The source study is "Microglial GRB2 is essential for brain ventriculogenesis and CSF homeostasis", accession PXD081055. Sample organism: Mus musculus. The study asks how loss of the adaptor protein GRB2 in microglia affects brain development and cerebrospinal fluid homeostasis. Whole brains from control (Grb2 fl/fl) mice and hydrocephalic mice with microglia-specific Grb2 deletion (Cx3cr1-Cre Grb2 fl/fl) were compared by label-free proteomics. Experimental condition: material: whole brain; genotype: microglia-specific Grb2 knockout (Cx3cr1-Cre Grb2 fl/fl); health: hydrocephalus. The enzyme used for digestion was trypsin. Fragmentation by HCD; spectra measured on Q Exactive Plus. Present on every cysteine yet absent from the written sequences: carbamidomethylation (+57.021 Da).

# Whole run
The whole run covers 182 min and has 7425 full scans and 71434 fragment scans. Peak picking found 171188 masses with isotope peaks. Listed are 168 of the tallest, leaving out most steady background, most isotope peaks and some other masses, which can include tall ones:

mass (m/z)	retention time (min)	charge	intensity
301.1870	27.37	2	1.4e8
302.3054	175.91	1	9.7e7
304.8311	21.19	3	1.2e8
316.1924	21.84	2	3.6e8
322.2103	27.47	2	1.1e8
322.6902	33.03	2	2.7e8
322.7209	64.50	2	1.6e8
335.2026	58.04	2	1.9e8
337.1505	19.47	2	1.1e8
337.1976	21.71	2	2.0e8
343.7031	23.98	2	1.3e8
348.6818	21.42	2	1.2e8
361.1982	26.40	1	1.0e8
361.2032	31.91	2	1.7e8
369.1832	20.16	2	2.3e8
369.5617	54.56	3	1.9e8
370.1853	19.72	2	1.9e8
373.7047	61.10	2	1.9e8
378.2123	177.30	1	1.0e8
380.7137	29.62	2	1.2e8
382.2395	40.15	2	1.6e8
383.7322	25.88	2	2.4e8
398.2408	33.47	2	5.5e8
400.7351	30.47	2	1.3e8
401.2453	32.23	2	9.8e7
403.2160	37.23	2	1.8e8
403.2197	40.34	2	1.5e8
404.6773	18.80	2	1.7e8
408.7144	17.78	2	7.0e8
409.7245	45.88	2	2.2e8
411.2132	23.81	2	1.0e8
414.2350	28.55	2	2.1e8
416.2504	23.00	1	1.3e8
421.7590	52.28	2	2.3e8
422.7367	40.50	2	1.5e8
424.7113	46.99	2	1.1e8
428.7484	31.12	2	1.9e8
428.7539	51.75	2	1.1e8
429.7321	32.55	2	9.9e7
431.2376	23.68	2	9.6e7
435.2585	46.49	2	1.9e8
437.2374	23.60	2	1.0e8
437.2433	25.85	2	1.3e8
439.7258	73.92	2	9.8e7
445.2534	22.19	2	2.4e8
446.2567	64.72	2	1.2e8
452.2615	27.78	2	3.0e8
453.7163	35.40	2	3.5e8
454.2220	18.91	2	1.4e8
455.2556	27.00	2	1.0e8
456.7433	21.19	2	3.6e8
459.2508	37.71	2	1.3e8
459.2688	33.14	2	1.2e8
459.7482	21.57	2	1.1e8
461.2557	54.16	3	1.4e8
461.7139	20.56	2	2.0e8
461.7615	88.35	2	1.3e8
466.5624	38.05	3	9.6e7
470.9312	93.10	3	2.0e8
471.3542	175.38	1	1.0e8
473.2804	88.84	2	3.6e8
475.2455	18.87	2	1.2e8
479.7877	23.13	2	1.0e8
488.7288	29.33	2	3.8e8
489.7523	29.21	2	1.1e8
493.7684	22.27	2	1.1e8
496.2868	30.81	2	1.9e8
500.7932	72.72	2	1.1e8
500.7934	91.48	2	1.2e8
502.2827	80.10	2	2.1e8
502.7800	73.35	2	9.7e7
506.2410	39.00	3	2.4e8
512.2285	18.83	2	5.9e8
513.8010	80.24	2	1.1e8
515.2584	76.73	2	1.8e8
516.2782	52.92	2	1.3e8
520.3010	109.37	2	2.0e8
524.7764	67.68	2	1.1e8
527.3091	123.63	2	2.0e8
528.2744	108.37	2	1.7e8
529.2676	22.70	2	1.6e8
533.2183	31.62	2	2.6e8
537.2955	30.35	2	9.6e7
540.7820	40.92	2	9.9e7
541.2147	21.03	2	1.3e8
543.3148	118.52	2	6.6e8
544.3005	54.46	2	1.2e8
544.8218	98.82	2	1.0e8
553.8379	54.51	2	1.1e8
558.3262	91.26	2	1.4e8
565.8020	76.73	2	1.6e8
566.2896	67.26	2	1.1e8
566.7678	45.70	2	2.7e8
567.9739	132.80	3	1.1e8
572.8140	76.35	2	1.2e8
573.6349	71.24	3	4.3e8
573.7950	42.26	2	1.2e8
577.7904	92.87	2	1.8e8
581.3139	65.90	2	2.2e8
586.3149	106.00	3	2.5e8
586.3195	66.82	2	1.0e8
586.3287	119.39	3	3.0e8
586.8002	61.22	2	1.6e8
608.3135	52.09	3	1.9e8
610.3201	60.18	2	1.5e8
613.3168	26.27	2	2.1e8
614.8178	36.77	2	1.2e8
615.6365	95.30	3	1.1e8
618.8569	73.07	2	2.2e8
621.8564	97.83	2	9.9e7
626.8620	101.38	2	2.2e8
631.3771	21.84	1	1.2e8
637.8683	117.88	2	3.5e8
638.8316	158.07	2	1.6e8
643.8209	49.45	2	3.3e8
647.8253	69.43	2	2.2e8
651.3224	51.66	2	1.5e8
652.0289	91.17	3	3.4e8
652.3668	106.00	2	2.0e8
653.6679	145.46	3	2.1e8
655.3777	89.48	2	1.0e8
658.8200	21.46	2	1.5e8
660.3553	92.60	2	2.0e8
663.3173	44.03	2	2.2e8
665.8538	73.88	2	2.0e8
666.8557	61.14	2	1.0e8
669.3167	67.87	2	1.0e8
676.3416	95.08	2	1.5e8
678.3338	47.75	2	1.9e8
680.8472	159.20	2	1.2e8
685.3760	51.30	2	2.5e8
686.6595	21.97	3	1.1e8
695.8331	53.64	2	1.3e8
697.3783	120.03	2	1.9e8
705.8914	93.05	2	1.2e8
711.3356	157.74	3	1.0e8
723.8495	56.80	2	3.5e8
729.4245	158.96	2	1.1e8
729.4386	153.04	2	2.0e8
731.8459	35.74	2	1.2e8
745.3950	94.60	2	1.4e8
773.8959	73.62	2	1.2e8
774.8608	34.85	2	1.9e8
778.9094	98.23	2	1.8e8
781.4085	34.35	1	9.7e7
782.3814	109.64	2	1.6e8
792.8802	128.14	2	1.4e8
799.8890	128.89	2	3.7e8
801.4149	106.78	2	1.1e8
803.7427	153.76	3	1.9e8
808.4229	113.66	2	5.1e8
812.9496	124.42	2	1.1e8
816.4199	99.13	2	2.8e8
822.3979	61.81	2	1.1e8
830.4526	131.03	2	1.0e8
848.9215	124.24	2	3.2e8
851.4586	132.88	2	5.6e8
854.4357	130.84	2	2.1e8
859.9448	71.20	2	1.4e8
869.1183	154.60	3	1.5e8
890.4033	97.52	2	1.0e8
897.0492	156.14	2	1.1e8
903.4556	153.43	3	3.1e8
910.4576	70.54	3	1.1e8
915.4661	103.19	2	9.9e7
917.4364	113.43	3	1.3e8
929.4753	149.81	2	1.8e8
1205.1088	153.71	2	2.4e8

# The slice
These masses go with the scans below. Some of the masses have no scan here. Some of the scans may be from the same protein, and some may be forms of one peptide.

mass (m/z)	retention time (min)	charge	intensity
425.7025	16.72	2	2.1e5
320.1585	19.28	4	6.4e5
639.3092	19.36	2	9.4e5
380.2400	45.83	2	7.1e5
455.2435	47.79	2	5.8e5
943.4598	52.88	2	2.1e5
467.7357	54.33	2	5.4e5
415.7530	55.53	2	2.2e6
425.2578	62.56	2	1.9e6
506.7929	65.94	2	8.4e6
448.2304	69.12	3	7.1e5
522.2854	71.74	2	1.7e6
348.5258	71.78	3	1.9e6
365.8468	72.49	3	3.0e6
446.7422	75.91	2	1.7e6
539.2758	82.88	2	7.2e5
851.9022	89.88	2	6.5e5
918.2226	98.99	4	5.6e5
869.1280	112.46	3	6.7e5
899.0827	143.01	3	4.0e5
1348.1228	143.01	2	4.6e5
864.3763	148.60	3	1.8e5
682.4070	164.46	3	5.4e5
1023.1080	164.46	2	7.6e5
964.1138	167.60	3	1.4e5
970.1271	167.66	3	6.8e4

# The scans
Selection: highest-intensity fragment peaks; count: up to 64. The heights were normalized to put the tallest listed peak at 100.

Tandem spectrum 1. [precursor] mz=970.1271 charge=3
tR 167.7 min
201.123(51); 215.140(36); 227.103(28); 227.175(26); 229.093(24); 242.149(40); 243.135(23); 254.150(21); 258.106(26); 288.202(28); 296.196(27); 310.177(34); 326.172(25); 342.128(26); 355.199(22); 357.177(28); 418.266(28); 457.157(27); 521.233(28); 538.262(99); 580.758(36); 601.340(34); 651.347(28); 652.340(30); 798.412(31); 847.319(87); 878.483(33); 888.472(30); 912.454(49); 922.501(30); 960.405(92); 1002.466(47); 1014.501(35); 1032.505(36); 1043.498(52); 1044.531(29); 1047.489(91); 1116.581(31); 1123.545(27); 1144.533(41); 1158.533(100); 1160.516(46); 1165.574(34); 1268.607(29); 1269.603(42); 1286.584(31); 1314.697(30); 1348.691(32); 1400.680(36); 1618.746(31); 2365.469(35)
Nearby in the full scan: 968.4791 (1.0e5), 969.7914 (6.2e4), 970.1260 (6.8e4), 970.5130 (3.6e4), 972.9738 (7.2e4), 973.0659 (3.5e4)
Fragment assignments: 310.177 (y_2); 538.262 (y_4); 651.347 (y_5); 798.412 (y_6); 912.454 (y_7); 1043.498 (y_8); 1158.533 (y_9); 1286.584 (y_10); 201.123 (b_2); 1160.516 (b_11); 521.233 (y_4-NH3); 342.128 (int(PED)); 357.177 (int(LQD)); 457.157 (int(PEDD))
Peptide call: SLPEDDTSMAILSM[Oxidation]LQDMNFINNYK picked at isotope +2
How sure: 90%
From: cGMP-dependent 3',5'-cyclic phosphodiesterase (Pde2a, Q922S4)

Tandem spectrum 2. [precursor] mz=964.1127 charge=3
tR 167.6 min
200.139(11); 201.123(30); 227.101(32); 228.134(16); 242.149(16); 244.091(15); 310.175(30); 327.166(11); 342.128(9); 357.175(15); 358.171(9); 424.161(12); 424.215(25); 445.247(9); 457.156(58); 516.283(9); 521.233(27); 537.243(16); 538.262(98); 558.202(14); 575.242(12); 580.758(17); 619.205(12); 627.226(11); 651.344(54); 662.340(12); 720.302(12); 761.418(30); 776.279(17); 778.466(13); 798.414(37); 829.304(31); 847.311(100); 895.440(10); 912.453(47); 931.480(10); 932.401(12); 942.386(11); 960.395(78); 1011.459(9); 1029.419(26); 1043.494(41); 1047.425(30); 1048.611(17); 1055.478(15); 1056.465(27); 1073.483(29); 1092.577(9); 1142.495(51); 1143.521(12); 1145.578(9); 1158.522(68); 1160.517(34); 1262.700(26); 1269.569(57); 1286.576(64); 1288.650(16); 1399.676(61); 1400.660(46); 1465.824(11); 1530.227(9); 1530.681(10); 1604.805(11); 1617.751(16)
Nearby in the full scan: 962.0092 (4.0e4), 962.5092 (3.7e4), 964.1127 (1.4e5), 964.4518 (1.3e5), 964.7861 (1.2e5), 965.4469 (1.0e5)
Fragment assignments: 310.175 (y_2); 424.215 (y_3); 538.262 (y_4); 651.344 (y_5); 798.414 (y_6); 912.453 (y_7); 1043.494 (y_8); 1158.522 (y_9); 1286.576 (y_10); 1399.676 (y_11); 1617.751 (y_13); 201.123 (b_2); 1047.425 (b_10); 1160.517 (b_11); 521.233 (y_4-NH3); 895.440 (y_7-NH3); 1269.569 (y_10-NH3); 1029.419 (b_10-H2O); 1142.495 (b_11-H2O); 200.139 (int(IN-CO)); 227.101 (int(PE)); 228.134 (int(IN)); 242.149 (int(LQ)); 244.091 (int(QD)); 342.128 (int(PED)); 357.175 (int(LQD)); 445.247 (int(ILSM)); 457.156 (int(PEDD)); 558.202 (int(PEDDT))
Peptide call: SLPEDDTSMAILSMLQDMNFINNYK
How sure: 99%
From: cGMP-dependent 3',5'-cyclic phosphodiesterase (Pde2a, Q922S4)

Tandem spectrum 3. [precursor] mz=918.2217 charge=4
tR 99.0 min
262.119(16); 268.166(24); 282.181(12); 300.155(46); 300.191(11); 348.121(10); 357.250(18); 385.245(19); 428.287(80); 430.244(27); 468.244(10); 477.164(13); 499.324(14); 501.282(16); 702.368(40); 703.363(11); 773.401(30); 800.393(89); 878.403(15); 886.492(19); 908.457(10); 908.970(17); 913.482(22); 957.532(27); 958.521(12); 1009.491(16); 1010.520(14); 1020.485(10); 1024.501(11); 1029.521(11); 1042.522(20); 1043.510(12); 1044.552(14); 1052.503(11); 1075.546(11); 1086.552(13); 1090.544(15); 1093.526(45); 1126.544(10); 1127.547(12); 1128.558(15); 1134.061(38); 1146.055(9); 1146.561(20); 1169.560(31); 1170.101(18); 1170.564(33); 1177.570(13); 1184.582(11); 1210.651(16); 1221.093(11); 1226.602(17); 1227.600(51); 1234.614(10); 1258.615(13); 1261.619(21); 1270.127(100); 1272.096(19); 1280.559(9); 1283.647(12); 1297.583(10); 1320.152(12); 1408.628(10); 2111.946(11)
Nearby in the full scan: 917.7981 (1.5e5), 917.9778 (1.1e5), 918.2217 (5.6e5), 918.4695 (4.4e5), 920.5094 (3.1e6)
Fragment assignments: 702.368 (y_6); 773.401 (y_7); 886.492 (y_8); 957.532 (y_9); 1210.651 (y_12); 300.155 (b_3); 1184.582 (b_11); 1146.055 (b_21^2); 1258.615 (b_24^2); 1170.101 (y_23-NH3^2); 1234.614 (y_24-NH3^2); 1221.093 (b_23-H2O^2); 913.482 (p-H2O^4); 268.166 (int(PVA)); 282.181 (int(AIP)); 1146.561 (b_21^2+i)
Peptide call: VEAIPNSKSEEETSPLVTHQNPAGPVAIAPELESK picked at isotope +1
How sure: 90%
From: Neutral amino acid transporter A (Slc1a4, O35874)

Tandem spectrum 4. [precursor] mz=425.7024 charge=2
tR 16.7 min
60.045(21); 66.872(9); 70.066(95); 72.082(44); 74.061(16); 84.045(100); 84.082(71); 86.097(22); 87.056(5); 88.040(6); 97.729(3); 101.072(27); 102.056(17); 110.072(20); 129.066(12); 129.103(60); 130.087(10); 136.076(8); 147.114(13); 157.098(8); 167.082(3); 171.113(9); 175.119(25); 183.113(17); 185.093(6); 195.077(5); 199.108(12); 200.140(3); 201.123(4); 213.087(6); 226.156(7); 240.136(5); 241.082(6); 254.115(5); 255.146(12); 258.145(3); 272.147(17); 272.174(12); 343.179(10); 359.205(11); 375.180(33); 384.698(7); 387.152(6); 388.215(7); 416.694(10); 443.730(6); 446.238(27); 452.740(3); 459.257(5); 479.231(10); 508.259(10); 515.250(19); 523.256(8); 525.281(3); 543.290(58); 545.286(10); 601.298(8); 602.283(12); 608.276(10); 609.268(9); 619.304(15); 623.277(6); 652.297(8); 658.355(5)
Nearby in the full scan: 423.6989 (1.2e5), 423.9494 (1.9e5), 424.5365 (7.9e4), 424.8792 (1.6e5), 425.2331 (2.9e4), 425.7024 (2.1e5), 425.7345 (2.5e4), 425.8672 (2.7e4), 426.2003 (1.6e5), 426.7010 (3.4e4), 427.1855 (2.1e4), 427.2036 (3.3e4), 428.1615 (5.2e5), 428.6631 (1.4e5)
Fragment assignments: 147.114 (y_1); 523.256 (y_5); 652.297 (y_6); 375.180 (y_7^2); 199.108 (b_2); 129.103 (y_1-H2O); 130.087 (y_1-NH3); 459.257 (y_5-CH4SO); 343.179 (y_7-CH4SO^2); 74.061 (a_1); 171.113 (a_2); 416.694 (p-H2O^2); 70.066 (imm(P)); 84.045 (imm(E-H2O)); 84.082 (imm(K-NH3)); 102.056 (imm(E))
Peptide call: TPETAM[Oxidation]GK
How sure: 99%
From: Neutral amino acid transporter A (Slc1a4, O35874)
Probable co-eluting peptide: KPSSDSQPSSPR/3 at m/z 424.88, with 175.119 (y_1); 226.156 (b_2); 272.174 (y_2); 359.205 (y_3); 446.238 (y_4); 515.250 (b_5); 543.290 (y_5); 602.283 (b_6)

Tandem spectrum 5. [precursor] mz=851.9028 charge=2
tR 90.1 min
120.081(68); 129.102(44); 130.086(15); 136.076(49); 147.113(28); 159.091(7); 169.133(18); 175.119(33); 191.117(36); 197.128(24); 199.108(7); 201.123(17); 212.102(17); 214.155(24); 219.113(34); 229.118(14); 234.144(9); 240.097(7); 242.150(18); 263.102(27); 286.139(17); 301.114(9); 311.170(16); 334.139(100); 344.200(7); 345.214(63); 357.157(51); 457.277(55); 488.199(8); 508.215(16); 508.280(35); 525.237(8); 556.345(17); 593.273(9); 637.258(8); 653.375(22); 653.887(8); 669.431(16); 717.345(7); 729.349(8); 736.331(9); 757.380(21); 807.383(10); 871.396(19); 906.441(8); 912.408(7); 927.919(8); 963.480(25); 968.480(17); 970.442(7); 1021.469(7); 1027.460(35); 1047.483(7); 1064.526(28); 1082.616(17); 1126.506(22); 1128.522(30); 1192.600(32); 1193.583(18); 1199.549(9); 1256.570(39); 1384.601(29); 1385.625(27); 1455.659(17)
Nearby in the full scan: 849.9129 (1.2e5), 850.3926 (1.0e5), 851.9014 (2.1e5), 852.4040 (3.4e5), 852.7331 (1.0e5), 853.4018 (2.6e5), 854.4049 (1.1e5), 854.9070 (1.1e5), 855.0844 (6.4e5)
Fragment assignments: 147.113 (y_1); 345.214 (y_3); 508.280 (y_4); 871.396 (y_7); 970.442 (y_8); 1027.460 (y_9); 1128.522 (y_10); 1199.549 (y_11); 1256.570 (y_12); 219.113 (b_2); 334.139 (b_3); 1455.659 (b_14); 129.102 (y_1-H2O); 130.086 (y_1-NH3); 963.480 (y_9-CH4SO); 1064.526 (y_10-CH4SO); 807.383 (y_15-H2O^2); 191.117 (a_2); 199.108 (int(PT)); 201.123 (int(DL-CO)); 229.118 (int(DL)); 242.150 (int(LGA)); 263.102 (int(FD)); 286.139 (int(DLG)); 120.081 (imm(F)); 136.076 (imm(Y))
Peptide call: AFDLGATGVM[Oxidation]TDYPTK
How sure: 99%
From: Lysophospholipase D GDPD1 (Gdpd1, Q9CRY7)

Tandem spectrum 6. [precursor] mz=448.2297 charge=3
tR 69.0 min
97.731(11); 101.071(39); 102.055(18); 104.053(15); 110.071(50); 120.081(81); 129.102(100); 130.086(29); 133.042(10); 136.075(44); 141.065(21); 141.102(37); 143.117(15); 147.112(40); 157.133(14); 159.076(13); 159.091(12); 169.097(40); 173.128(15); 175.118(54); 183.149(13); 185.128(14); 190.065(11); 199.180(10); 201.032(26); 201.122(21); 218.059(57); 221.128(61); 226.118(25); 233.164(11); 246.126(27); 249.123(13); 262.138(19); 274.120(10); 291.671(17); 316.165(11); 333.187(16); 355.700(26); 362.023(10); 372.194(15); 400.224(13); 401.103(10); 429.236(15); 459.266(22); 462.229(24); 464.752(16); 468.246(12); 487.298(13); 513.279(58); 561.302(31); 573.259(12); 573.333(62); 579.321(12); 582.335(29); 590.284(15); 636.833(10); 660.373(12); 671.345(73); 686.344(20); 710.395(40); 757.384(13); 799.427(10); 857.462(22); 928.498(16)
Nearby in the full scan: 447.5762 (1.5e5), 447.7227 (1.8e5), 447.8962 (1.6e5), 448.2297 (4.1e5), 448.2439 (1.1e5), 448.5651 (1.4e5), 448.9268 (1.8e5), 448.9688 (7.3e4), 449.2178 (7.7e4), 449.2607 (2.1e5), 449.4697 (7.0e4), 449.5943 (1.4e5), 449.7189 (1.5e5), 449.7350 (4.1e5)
Fragment assignments: 175.118 (y_1); 573.333 (y_5); 710.395 (y_6); 355.700 (y_6^2); 857.462 (y_7); 429.236 (y_7^2); 928.498 (y_8); 464.752 (y_8^2); 513.279 (y_9^2); 218.059 (b_2); 190.065 (a_2); 316.165 (int(PAF)); 102.055 (imm(E)); 110.071 (imm(H)); 120.081 (imm(F)); 133.042 (imm(C(cam)))
Peptide call: GCVPAFHGIVER picked at isotope +1
How sure: 90%

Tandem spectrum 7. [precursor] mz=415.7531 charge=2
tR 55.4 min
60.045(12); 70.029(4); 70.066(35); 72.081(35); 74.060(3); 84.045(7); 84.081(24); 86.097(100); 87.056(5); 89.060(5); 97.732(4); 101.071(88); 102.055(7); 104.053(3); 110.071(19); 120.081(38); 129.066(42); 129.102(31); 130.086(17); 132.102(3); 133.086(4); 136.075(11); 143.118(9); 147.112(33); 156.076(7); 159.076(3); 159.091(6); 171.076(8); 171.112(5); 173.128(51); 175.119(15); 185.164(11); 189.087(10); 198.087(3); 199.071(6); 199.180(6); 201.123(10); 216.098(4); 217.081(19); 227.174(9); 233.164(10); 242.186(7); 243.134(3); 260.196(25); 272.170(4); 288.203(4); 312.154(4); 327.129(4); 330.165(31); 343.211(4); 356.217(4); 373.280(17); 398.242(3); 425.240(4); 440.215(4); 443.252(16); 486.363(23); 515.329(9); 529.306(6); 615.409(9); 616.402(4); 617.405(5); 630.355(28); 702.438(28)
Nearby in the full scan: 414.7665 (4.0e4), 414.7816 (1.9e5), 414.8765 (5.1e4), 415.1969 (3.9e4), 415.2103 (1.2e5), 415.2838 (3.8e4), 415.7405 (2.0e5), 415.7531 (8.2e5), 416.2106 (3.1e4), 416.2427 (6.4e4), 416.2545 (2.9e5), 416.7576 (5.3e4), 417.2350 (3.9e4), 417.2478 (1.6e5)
Fragment assignments: 147.112 (y_1); 260.196 (y_2); 373.280 (y_3); 486.363 (y_4); 615.409 (y_5); 702.438 (y_6); 129.066 (b_2); 216.098 (b_3); 129.102 (y_1-H2O); 130.086 (y_1-NH3); 242.186 (y_2-H2O); 343.211 (y_6-NH3^2); 198.087 (b_3-H2O); 327.129 (b_4-H2O); 440.215 (b_5-H2O); 101.071 (a_2); 159.076 (int(AS)); 189.087 (int(SE-CO)); 199.071 (int(SE-H2O)); 199.180 (int(II-CO)); 217.081 (int(SE)); 227.174 (int(II)); 243.134 (int(EI)); 312.154 (int(SEI-H2O)); 330.165 (int(SEI)); 356.217 (int(EII)); 443.252 (int(SEII)); 60.045 (imm(S)); 84.045 (imm(E-H2O)); 84.081 (imm(K-NH3)); 86.097 (imm(L/I)); 102.055 (imm(E))
Peptide call: GASEIILK
How sure: 50%
Could also be: GASEILLK 50%
Mass alone cannot separate the I and L versions.
From: Plasma membrane calcium-transporting ATPase 1 (Atp2b1, G5E829)

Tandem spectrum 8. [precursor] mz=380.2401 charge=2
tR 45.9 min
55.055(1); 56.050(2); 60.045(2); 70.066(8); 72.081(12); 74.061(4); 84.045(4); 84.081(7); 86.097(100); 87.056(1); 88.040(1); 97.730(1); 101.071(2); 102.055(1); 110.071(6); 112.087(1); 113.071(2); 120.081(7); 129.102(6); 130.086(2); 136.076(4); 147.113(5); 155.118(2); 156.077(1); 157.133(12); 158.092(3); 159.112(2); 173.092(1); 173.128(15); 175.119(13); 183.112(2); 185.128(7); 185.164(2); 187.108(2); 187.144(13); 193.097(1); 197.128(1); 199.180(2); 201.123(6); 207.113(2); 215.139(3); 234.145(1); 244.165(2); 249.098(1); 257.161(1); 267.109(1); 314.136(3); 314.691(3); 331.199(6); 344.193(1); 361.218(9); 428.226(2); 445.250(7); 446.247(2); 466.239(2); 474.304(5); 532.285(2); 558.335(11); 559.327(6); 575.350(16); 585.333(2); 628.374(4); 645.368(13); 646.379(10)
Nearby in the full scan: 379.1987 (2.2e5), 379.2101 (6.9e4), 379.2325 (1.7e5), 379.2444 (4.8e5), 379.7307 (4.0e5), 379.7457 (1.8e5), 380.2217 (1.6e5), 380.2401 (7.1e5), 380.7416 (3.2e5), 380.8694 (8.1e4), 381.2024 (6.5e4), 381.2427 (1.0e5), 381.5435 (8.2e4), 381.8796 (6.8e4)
Fragment assignments: 175.119 (y_1); 361.218 (y_3); 474.304 (y_4); 575.350 (y_5); 185.128 (b_2); 158.092 (y_1-NH3); 257.161 (y_2-NH3); 344.193 (y_3-NH3); 628.374 (y_6-H2O); 314.691 (y_6-H2O^2); 157.133 (a_2); 159.112 (int(SV-CO)); 173.092 (int(AT)); 173.128 (int(LS-CO)); 183.112 (int(LS-H2O)); 187.108 (int(SV)); 187.144 (int(TL-CO)); 197.128 (int(TL-H2O)); 201.123 (int(LS)); 215.139 (int(TL)); 60.045 (imm(S)); 72.081 (imm(V)); 74.061 (imm(T)); 86.097 (imm(L/I)); 112.087 (imm(R-NH3))
Peptide call: LATLSVR
How sure: 99%
From: Elongation factor-like GTPase 1 (Efl1, Q8C0D5)

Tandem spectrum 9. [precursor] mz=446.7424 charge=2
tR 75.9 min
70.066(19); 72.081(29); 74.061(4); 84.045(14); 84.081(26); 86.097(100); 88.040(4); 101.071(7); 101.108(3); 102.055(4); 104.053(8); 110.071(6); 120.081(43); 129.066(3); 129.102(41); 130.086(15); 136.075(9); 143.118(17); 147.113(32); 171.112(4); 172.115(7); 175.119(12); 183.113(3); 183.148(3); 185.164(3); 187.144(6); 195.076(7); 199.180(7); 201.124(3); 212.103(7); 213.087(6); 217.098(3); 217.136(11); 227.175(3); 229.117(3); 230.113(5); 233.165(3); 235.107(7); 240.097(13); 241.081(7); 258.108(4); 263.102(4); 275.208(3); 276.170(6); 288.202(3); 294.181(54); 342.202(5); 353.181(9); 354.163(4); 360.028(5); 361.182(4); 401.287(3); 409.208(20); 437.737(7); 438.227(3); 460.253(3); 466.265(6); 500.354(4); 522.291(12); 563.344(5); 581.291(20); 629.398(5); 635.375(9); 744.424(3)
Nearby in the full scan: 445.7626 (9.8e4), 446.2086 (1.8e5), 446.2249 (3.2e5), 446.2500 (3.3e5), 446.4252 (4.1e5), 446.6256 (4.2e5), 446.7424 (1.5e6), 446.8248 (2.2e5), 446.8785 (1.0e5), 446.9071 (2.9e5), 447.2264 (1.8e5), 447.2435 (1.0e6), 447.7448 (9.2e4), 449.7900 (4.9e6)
Fragment assignments: 147.113 (y_1); 294.181 (y_2); 409.208 (y_3); 522.291 (y_4); 635.375 (y_5); 258.108 (b_2); 129.102 (y_1-H2O); 130.086 (y_1-NH3); 276.170 (y_2-H2O); 240.097 (b_2-H2O); 241.081 (b_2-NH3); 353.181 (b_3-H2O); 354.163 (b_3-NH3); 466.265 (b_4-H2O); 581.291 (b_5-H2O); 101.071 (a_1); 230.113 (a_2); 437.737 (p-H2O^2); 438.227 (p-NH3^2); 199.180 (int(LL-CO)); 201.124 (int(LD-CO)); 227.175 (int(LL)); 229.117 (int(LD)); 235.107 (int(DF-CO)); 263.102 (int(DF)); 342.202 (int(LLD)); 84.045 (imm(E-H2O)); 84.081 (imm(K-NH3)); 86.097 (imm(L/I)); 88.040 (imm(D)); 101.108 (imm(K)); 102.055 (imm(E)); 120.081 (imm(F))
Peptide call: QELLDFK
How sure: 70%
Could also be: QELIDFK 30%
Mass alone cannot separate the I and L versions.
From: Cullin-4B (Cul4b, A2A432) (or a close relative)

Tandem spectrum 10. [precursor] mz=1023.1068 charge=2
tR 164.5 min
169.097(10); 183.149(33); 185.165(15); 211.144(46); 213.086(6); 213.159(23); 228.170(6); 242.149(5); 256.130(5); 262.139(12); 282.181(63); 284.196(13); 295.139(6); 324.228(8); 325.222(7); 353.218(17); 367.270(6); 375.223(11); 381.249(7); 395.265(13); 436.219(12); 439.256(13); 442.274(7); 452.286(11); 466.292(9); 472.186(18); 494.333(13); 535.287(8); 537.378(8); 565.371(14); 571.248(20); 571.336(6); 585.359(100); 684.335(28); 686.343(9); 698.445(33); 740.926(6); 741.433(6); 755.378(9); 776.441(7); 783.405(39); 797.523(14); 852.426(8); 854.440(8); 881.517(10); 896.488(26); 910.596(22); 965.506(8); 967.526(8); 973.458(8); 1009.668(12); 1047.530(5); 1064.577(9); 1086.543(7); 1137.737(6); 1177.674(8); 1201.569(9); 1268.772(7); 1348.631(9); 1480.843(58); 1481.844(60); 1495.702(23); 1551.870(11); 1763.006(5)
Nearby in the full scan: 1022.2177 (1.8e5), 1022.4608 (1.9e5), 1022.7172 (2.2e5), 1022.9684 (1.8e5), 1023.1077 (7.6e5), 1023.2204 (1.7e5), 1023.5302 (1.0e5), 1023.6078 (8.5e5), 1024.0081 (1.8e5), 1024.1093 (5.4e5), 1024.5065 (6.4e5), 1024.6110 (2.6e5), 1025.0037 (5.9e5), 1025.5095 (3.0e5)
Fragment assignments: 262.139 (y_2); 375.223 (y_3); 585.359 (y_5); 698.445 (y_6); 910.596 (y_8); 1009.668 (y_9); 1268.772 (y_11); 1480.843 (y_13); 740.926 (y_13^2); 1551.870 (y_14); 776.441 (y_14^2); 881.517 (y_16^2); 213.159 (b_2); 284.196 (b_3); 381.249 (b_4); 494.333 (b_5); 565.371 (b_6); 185.165 (a_2); 537.378 (a_6); 282.181 (int(APL)); 324.228 (int(IPL)); 353.218 (int(APLA)); 439.256 (int(PLLD)); 472.186 (int(PDMQ)); 684.335 (int(PDMQVL)); 741.433 (y_13^2+i); 1481.844 (y_13+i)
Peptide call: LVAPLAPDMQVLVIPLLDK
How sure: 99%
From: cGMP-dependent 3',5'-cyclic phosphodiesterase (Pde2a, Q922S4)

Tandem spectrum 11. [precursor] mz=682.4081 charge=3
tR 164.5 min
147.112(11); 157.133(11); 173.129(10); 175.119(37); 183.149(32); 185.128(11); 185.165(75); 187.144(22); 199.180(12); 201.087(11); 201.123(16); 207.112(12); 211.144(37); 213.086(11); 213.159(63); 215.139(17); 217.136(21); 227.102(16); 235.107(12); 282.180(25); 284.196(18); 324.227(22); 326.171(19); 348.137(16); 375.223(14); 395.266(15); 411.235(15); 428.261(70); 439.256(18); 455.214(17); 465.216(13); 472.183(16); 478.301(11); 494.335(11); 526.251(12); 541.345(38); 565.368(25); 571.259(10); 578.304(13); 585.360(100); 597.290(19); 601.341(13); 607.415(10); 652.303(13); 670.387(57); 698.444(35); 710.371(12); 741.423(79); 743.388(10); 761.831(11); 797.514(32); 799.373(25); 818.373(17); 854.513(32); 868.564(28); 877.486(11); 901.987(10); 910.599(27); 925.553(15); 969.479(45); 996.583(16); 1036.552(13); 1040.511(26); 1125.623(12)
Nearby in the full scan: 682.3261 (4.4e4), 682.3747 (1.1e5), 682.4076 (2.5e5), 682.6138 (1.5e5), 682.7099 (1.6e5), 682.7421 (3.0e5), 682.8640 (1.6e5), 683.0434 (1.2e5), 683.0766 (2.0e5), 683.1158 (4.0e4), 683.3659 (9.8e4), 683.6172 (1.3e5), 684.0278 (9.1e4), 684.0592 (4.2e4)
The same neutral mass as scan 10, at another charge and at about the same time. The peaks in common include that scan's b_2, b_3, b_5, b_6, y_3, y_5, y_6 and y_8.
Fragment assignments: 147.112 (y_1); 375.223 (y_3); 585.360 (y_5); 698.444 (y_6); 797.514 (y_7); 910.599 (y_8); 213.159 (b_2); 284.196 (b_3); 494.335 (b_5); 565.368 (b_6); 1036.552 (b_10); 185.165 (a_2); 282.180 (int(APL)); 324.227 (int(IPL)); 439.256 (int(PLLD)); 472.183 (int(PDMQ))
Peptide call: LVAPLAPDMQVLVIPLLDK
How sure: 99%
From: cGMP-dependent 3',5'-cyclic phosphodiesterase (Pde2a, Q922S4)

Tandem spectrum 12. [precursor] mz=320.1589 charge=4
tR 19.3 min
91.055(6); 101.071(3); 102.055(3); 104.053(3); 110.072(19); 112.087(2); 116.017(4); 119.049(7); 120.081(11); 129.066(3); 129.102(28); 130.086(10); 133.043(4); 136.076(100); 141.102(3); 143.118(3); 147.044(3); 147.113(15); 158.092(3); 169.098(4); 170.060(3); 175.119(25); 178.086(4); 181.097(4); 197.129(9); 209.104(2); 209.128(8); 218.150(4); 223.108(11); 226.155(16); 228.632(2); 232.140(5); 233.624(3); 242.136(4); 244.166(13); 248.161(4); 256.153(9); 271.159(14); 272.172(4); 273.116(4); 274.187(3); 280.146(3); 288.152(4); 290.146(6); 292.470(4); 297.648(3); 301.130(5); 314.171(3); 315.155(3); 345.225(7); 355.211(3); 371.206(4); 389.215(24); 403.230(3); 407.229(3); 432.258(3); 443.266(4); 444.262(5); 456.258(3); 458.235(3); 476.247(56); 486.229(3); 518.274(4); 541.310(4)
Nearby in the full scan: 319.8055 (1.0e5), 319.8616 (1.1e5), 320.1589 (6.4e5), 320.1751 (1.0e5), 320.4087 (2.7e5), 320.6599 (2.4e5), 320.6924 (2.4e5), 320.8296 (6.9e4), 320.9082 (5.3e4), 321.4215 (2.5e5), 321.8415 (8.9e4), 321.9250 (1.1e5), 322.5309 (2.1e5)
Fragment assignments: 147.113 (y_1); 244.166 (y_2); 407.229 (y_3); 226.155 (b_2); 389.215 (b_3); 129.102 (y_1-H2O); 130.086 (y_1-NH3); 209.128 (b_2-NH3); 371.206 (b_3-H2O); 110.072 (imm(H)); 133.043 (imm(C(cam))); 136.076 (imm(Y))
Peptide call: KPYCNAHYPK
How sure: 99%
From: LIM and SH3 domain protein 1 (Lasp1, Q61792) (or a close relative)

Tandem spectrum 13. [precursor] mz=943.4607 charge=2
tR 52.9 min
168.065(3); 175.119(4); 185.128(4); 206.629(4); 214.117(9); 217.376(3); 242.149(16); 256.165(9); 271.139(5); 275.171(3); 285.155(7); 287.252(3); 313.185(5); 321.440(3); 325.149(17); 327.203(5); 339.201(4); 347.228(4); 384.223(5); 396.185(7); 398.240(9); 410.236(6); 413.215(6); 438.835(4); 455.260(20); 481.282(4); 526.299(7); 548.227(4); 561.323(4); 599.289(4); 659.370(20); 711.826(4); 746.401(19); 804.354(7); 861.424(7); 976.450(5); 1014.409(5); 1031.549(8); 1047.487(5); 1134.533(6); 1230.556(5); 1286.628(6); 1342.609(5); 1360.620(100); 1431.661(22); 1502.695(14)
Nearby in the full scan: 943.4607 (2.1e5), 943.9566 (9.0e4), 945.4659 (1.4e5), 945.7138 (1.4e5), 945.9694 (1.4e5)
Fragment assignments: 347.228 (y_3); 659.370 (y_6); 746.401 (y_7); 861.424 (y_8); 976.450 (y_9); 1047.487 (y_10); 1134.533 (y_11); 1360.620 (y_13); 1431.661 (y_14); 1502.695 (y_15); 256.165 (b_3); 384.223 (b_4); 455.260 (b_5); 526.299 (b_6); 1342.609 (y_13-H2O); 185.128 (int(AL)); 242.149 (int(LQ)); 271.139 (int(QAA)); 313.185 (int(ALQ))
Peptide call: AALQAAPESADDSPSQLSK
How sure: 99%
From: Forkhead box protein O3 (Foxo3, Q9WVH4)

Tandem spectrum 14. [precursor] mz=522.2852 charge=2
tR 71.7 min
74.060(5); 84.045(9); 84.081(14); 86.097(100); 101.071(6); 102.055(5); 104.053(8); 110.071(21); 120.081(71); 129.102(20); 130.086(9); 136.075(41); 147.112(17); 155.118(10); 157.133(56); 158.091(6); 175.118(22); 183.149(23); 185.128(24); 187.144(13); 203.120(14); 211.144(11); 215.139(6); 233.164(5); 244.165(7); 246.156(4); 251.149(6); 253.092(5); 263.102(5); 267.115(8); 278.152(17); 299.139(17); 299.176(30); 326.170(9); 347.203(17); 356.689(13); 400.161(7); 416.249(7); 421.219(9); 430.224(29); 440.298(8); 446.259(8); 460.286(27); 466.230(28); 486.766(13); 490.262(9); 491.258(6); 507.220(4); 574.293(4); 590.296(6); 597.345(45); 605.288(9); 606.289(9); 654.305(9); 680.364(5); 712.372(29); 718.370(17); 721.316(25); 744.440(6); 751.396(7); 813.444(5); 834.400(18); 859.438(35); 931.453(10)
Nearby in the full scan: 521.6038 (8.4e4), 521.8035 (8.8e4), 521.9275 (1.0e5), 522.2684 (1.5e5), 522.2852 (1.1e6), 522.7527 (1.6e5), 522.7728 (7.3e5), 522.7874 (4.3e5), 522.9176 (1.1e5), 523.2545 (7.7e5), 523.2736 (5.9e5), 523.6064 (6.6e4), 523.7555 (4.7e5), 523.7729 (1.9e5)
Fragment assignments: 175.118 (y_1); 246.156 (y_2); 347.203 (y_3); 460.286 (y_4); 597.345 (y_5); 299.176 (y_5^2); 712.372 (y_6); 356.689 (y_6^2); 859.438 (y_7); 430.224 (y_7^2); 486.766 (y_8^2); 185.128 (b_2); 158.091 (y_1-NH3); 421.219 (y_7-H2O^2); 157.133 (a_2); 187.144 (int(LT-CO)); 215.139 (int(LT)); 251.149 (int(HL)); 253.092 (int(DH)); 263.102 (int(FD)); 400.161 (int(FDH)); 74.060 (imm(T)); 86.097 (imm(L/I)); 110.071 (imm(H)); 120.081 (imm(F))
Peptide call: ALFDHLTAR
How sure: 99%
From: Lysophospholipase D GDPD1 (Gdpd1, Q9CRY7)

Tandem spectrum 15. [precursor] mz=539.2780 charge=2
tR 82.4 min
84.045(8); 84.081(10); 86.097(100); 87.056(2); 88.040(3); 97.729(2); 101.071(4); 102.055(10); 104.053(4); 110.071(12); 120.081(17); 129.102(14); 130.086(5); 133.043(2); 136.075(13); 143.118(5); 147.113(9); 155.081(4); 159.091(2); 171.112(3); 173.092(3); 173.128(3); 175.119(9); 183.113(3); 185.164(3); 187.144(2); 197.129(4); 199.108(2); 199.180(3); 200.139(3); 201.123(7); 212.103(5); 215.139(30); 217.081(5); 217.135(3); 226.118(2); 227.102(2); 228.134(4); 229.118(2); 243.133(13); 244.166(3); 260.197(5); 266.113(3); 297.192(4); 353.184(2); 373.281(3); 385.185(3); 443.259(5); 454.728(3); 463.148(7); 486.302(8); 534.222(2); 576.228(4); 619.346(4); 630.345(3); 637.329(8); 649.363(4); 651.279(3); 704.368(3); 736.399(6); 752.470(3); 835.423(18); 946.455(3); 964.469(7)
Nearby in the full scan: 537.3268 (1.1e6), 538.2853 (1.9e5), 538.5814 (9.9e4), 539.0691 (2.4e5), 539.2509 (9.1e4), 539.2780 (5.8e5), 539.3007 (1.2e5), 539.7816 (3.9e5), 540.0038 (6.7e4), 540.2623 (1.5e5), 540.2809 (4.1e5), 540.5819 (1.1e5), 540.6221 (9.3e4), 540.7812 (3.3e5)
Fragment assignments: 147.113 (y_1); 260.197 (y_2); 373.281 (y_3); 619.346 (y_5); 835.423 (y_7); 964.469 (y_8); 243.133 (b_2); 129.102 (y_1-H2O); 130.086 (y_1-NH3); 946.455 (y_8-H2O); 215.139 (a_2); 201.123 (int(DI-CO)); 217.081 (int(ES)); 229.118 (int(DI)); 463.148 (int(SEMD)); 84.045 (imm(E-H2O)); 84.081 (imm(K-NH3)); 86.097 (imm(L/I)); 88.040 (imm(D)); 102.055 (imm(E)); 104.053 (imm(M))
Peptide call: LESEMDILK
How sure: 99%
From: RAB11-binding protein RELCH (Relch, Q148V7)

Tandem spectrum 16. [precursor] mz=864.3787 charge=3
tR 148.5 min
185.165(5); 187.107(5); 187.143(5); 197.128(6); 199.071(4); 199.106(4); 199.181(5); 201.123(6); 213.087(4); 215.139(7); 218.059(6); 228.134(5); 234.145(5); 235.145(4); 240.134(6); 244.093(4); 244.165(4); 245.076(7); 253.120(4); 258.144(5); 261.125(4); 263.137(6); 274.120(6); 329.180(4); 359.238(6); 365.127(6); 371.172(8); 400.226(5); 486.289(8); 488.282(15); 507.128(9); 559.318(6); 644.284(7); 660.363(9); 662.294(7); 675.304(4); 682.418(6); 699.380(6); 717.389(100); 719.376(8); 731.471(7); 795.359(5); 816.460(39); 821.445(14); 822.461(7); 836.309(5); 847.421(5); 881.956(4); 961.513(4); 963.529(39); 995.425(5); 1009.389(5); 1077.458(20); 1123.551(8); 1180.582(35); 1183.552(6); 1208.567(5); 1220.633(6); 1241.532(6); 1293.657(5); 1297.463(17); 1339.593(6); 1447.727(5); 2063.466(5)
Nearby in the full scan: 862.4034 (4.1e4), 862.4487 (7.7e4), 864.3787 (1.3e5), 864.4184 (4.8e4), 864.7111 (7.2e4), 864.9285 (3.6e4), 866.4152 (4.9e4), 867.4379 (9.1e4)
Fragment assignments: 359.238 (y_3); 488.282 (y_4); 559.318 (y_5); 660.363 (y_6); 717.389 (y_7); 816.460 (y_8); 963.529 (y_9); 1123.551 (y_10); 1180.582 (y_11); 1293.657 (y_12); 365.127 (b_3); 662.294 (b_6); 1297.463 (b_11); 699.380 (y_7-H2O); 400.226 (y_8-NH3^2); 644.284 (b_6-H2O); 201.123 (int(SI)); 218.059 (int(GC)); 240.134 (int(VGT-H2O)); 245.076 (int(DE)); 258.144 (int(VGT)); 274.120 (int(IC)); 329.180 (int(VGTA)); 507.128 (int(CCAD))
Peptide call: CFGPSICCADELGCFVGTAEALR picked at isotope +1
How sure: 99%
From: Vasopressin-neurophysin 2-copeptin (Avp, P35455) (or a close relative)

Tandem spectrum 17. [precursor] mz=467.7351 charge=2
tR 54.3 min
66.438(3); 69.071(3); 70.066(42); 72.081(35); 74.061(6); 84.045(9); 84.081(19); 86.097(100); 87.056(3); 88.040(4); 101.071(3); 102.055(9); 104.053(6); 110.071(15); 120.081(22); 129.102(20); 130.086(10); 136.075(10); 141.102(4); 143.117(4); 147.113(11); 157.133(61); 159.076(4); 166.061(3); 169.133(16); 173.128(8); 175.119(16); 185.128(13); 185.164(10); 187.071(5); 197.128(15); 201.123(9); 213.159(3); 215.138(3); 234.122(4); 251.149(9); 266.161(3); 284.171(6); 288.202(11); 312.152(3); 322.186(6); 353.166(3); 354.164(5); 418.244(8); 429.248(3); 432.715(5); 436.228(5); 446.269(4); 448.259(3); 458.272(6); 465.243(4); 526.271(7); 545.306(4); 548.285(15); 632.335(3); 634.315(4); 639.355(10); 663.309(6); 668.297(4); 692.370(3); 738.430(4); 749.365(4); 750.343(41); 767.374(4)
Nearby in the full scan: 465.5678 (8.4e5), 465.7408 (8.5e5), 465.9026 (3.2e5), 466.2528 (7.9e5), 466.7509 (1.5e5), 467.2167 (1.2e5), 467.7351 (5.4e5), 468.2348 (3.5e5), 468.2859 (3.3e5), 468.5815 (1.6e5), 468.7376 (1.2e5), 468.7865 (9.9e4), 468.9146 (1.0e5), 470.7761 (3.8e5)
Fragment assignments: 175.119 (y_1); 288.202 (y_2); 548.285 (y_4); 663.309 (y_5); 750.343 (y_6); 185.128 (b_2); 157.133 (a_2); 84.045 (imm(E-H2O)); 86.097 (imm(L/I)); 88.040 (imm(D)); 102.055 (imm(E)); 104.053 (imm(M))
Peptide call: AISDMELR
How sure: 98%
From: Vasopressin-neurophysin 2-copeptin (Avp, P35455)

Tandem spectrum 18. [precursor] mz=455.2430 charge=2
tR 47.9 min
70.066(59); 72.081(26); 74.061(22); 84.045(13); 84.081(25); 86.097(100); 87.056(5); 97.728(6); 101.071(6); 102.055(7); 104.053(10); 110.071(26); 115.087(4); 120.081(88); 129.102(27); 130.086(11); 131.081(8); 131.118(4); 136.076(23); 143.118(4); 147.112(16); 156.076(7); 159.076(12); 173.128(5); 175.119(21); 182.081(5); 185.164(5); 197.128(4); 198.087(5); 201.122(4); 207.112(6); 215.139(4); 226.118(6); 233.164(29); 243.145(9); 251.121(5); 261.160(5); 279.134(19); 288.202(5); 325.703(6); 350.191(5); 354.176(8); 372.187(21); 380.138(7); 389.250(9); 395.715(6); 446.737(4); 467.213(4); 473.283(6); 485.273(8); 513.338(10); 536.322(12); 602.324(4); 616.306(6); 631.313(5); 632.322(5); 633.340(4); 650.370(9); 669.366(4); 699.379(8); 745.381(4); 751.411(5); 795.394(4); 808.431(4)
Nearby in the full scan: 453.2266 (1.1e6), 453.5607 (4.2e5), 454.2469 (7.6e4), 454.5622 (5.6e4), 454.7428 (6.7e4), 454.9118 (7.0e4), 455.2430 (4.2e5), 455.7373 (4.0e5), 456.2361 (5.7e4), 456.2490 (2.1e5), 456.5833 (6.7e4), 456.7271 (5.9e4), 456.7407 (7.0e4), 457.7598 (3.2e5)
Fragment assignments: 175.119 (y_1); 288.202 (y_2); 389.250 (y_3); 536.322 (y_4); 650.370 (y_5); 751.411 (y_6); 808.431 (y_7); 159.076 (b_2); 633.340 (y_5-NH3); 395.715 (y_7-H2O^2); 74.061 (a_1); 131.081 (a_2); 86.097 (imm(L/I)); 87.056 (imm(N)); 120.081 (imm(F))
Peptide call: TGTNFTLR
How sure: 99%
From: Teneurin-4 (Tenm4, Q3UHK6)

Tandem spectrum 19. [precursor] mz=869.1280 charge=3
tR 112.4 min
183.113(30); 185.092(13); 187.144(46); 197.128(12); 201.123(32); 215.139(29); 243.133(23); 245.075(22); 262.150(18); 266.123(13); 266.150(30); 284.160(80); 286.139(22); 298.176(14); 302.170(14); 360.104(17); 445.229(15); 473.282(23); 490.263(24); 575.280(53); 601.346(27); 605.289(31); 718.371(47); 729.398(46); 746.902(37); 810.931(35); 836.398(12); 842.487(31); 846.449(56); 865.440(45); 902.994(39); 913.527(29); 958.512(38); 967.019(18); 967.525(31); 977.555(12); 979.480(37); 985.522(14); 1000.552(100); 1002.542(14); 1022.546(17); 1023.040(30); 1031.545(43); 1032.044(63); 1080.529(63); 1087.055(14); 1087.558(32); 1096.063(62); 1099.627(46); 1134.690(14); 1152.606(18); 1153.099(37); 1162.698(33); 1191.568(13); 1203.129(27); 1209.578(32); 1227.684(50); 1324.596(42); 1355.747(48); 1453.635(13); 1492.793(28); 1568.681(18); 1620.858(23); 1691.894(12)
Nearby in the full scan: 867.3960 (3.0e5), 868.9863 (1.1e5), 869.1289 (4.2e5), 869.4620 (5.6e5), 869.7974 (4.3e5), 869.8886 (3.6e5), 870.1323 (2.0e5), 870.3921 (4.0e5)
Fragment assignments: 473.282 (y_5); 601.346 (y_6); 729.398 (y_7); 842.487 (y_8); 913.527 (y_9); 1000.552 (y_10); 1099.627 (y_11); 1227.684 (y_12); 1355.747 (y_13); 1492.793 (y_14); 746.902 (y_14^2); 1620.858 (y_16); 810.931 (y_16^2); 1691.894 (y_17); 846.449 (y_17^2); 902.994 (y_18^2); 967.019 (y_19^2); 1031.545 (y_20^2); 1096.063 (y_21^2); 1152.606 (y_22^2); 1203.129 (y_23^2); 201.123 (b_2); 302.170 (b_3); 985.522 (b_9); 958.512 (y_19-NH3^2); 1022.546 (y_20-H2O^2); 1023.040 (y_20-NH3^2); 1087.558 (y_21-NH3^2); 183.113 (b_2-H2O); 284.160 (b_3-H2O); 1087.055 (b_21-NH3^2); 187.144 (int(TL-CO)); 197.128 (int(TL-H2O)); 215.139 (int(TL)); 243.133 (int(LE)); 266.123 (int(HQ)); 445.229 (int(TTLE)); 967.525 (y_19^2+i); 1032.044 (y_20^2+i); 1153.099 (y_22^2+i)
Peptide call: VTTLEEQLAGAHQQVSALQQGAGIR
How sure: 99%
From: Liprin-alpha 4 (Ppfia4, B8QI36)
Probable co-eluting peptide: GLDEDETNFLDEVSR/2 at m/z 869.89, with 262.150 (y_2); 286.139 (b_3); 490.263 (y_4); 605.289 (y_5); 718.371 (y_6); 865.440 (y_7); 979.480 (y_8); 1080.529 (y_9); 1209.578 (y_10); 1324.596 (y_11); 1453.635 (y_12); 1568.681 (y_13)

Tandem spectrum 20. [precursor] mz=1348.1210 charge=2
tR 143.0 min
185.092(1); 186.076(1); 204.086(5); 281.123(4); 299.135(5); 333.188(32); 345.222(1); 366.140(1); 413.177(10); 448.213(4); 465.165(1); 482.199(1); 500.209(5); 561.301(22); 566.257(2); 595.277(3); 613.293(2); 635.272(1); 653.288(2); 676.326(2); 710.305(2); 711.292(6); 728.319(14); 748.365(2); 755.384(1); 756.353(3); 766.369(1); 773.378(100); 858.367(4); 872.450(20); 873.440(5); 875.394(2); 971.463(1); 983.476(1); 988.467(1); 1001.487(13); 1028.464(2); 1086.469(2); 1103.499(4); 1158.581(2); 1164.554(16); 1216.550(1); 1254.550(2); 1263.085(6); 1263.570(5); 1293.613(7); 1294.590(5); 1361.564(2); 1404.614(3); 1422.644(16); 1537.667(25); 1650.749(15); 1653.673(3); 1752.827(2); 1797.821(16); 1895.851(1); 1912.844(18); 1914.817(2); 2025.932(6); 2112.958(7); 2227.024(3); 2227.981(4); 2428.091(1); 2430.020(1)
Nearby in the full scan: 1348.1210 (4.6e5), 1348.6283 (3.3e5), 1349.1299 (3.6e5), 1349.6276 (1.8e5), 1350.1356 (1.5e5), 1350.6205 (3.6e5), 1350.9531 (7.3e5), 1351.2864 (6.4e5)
Fragment assignments: 333.188 (y_3); 448.213 (y_4); 561.301 (y_5); 676.326 (y_6); 773.378 (y_7); 872.450 (y_8); 1001.487 (y_9); 1164.554 (y_10); 1293.613 (y_11); 1422.644 (y_12); 1537.667 (y_13); 1650.749 (y_14); 1797.821 (y_15); 1912.844 (y_16); 2025.932 (y_17); 2112.958 (y_18); 2227.024 (y_19); 2428.091 (y_21); 1263.085 (y_22^2); 1158.581 (b_11); 756.353 (y_7-NH3); 983.476 (y_9-H2O); 1404.614 (y_12-H2O); 1254.550 (y_22-NH3^2); 566.257 (b_6-NH3); 653.288 (b_7-NH3); 766.369 (b_8-NH3); 1028.464 (b_10-NH3); 185.092 (int(PS)); 281.123 (int(PSN-H2O)); 299.135 (int(PSN)); 413.177 (int(PSNN)); 500.209 (int(PSNNS)); 613.293 (int(PSNNSL))
Peptide call: GLPSNNSLDFLDEEYEVPDLDGTR
How sure: 99%
From: cGMP-dependent 3',5'-cyclic phosphodiesterase (Pde2a, Q922S4)

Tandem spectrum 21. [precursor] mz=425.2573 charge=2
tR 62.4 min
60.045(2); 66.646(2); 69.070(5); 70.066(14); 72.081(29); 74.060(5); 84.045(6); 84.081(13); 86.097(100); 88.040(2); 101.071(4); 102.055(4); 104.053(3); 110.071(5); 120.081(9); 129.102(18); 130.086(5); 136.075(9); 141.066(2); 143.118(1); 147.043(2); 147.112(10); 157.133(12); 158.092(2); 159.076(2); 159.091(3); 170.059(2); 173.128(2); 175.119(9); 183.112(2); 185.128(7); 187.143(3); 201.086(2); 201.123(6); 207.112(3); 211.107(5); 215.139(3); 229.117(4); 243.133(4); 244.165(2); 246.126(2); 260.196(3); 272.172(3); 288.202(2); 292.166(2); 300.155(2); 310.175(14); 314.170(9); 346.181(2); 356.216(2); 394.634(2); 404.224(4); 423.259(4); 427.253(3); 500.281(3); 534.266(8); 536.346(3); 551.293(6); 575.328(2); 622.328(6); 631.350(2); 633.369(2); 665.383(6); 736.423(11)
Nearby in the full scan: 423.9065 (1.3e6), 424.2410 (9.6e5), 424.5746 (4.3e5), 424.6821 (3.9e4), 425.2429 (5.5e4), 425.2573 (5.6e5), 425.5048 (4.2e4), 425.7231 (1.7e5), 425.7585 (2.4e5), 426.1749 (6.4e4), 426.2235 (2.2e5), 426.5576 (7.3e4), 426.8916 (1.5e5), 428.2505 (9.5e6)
Fragment assignments: 147.112 (y_1); 310.175 (y_2); 423.259 (y_3); 536.346 (y_4); 665.383 (y_5); 736.423 (y_6); 185.128 (b_2); 314.170 (b_3); 427.253 (b_4); 129.102 (y_1-H2O); 130.086 (y_1-NH3); 292.166 (y_2-H2O); 157.133 (a_2); 201.086 (int(AE)); 215.139 (int(EL-CO)); 243.133 (int(EL)); 356.216 (int(ELI)); 84.045 (imm(E-H2O)); 84.081 (imm(K-NH3)); 86.097 (imm(L/I)); 102.055 (imm(E)); 136.075 (imm(Y))
Peptide call: IAELIYK
How sure: 99%
From: cGMP-dependent 3',5'-cyclic phosphodiesterase (Pde2a, Q922S4)

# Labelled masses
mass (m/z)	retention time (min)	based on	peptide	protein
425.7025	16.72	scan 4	TPETAM[Oxidation]GK	Slc1a4
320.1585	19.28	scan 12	KPYCNAHYPK	Lasp1 (or a close relative)
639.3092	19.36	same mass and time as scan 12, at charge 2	KPYCNAHYPK	Lasp1 (or a close relative)
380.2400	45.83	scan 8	LATLSVR	Efl1
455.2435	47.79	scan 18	TGTNFTLR	Tenm4
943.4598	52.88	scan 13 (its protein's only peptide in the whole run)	AALQAAPESADDSPSQLSK	Foxo3 (rests on one peptide)
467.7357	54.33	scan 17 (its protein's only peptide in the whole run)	AISDMELR	Avp (rests on one peptide)
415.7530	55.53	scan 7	GASEIILK (I or L uncertain)	Atp2b1
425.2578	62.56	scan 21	IAELIYK	Pde2a
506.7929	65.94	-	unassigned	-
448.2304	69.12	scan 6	GCVPAFHGIVER picked at isotope +1	-
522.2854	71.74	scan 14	ALFDHLTAR	Gdpd1
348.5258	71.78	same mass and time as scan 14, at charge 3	ALFDHLTAR	Gdpd1
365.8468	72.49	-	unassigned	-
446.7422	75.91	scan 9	QELLDFK (I or L uncertain)	Cul4b (or a close relative)
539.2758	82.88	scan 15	LESEMDILK	Relch
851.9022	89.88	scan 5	AFDLGATGVM[Oxidation]TDYPTK	Gdpd1
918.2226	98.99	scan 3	VEAIPNSKSEEETSPLVTHQNPAGPVAIAPELESK picked at isotope +1	Slc1a4
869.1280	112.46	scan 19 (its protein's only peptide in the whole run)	VTTLEEQLAGAHQQVSALQQGAGIR	Ppfia4 (rests on one peptide)
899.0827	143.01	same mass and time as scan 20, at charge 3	GLPSNNSLDFLDEEYEVPDLDGTR	Pde2a
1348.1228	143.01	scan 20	GLPSNNSLDFLDEEYEVPDLDGTR	Pde2a
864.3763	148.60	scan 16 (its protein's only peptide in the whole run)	CFGPSICCADELGCFVGTAEALR picked at isotope +1	Avp (or a close relative) (rests on one peptide)
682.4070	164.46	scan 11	LVAPLAPDMQVLVIPLLDK	Pde2a
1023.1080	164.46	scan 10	LVAPLAPDMQVLVIPLLDK	Pde2a
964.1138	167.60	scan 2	SLPEDDTSMAILSMLQDMNFINNYK	Pde2a
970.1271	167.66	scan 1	SLPEDDTSMAILSM[Oxidation]LQDMNFINNYK picked at isotope +2	Pde2a

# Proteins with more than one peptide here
- Scans 1, 2, 10, 11, 20 and 21: 4 peptides of cGMP-dependent 3',5'-cyclic phosphodiesterase (Pde2a, Q922S4). These scans cover residues 133-151, 608-632, 821-827 and 905-928 of its 939 residues.
- Scans 3 and 4: 2 peptides of Neutral amino acid transporter A (Slc1a4, O35874). These scans cover residues 24-31 and 494-528 of its 532 residues.
- Scans 5 and 14: 2 peptides of Lysophospholipase D GDPD1 (Gdpd1, Q9CRY7). These scans cover residues 263-271 and 289-304 of its 314 residues.
- Scans 16 and 17: 2 peptides of Vasopressin-neurophysin 2-copeptin (Avp, P35455). These scans cover residues 36-43 and 56-78 of its 168 residues. 1 of the peptides could also come from a close relative.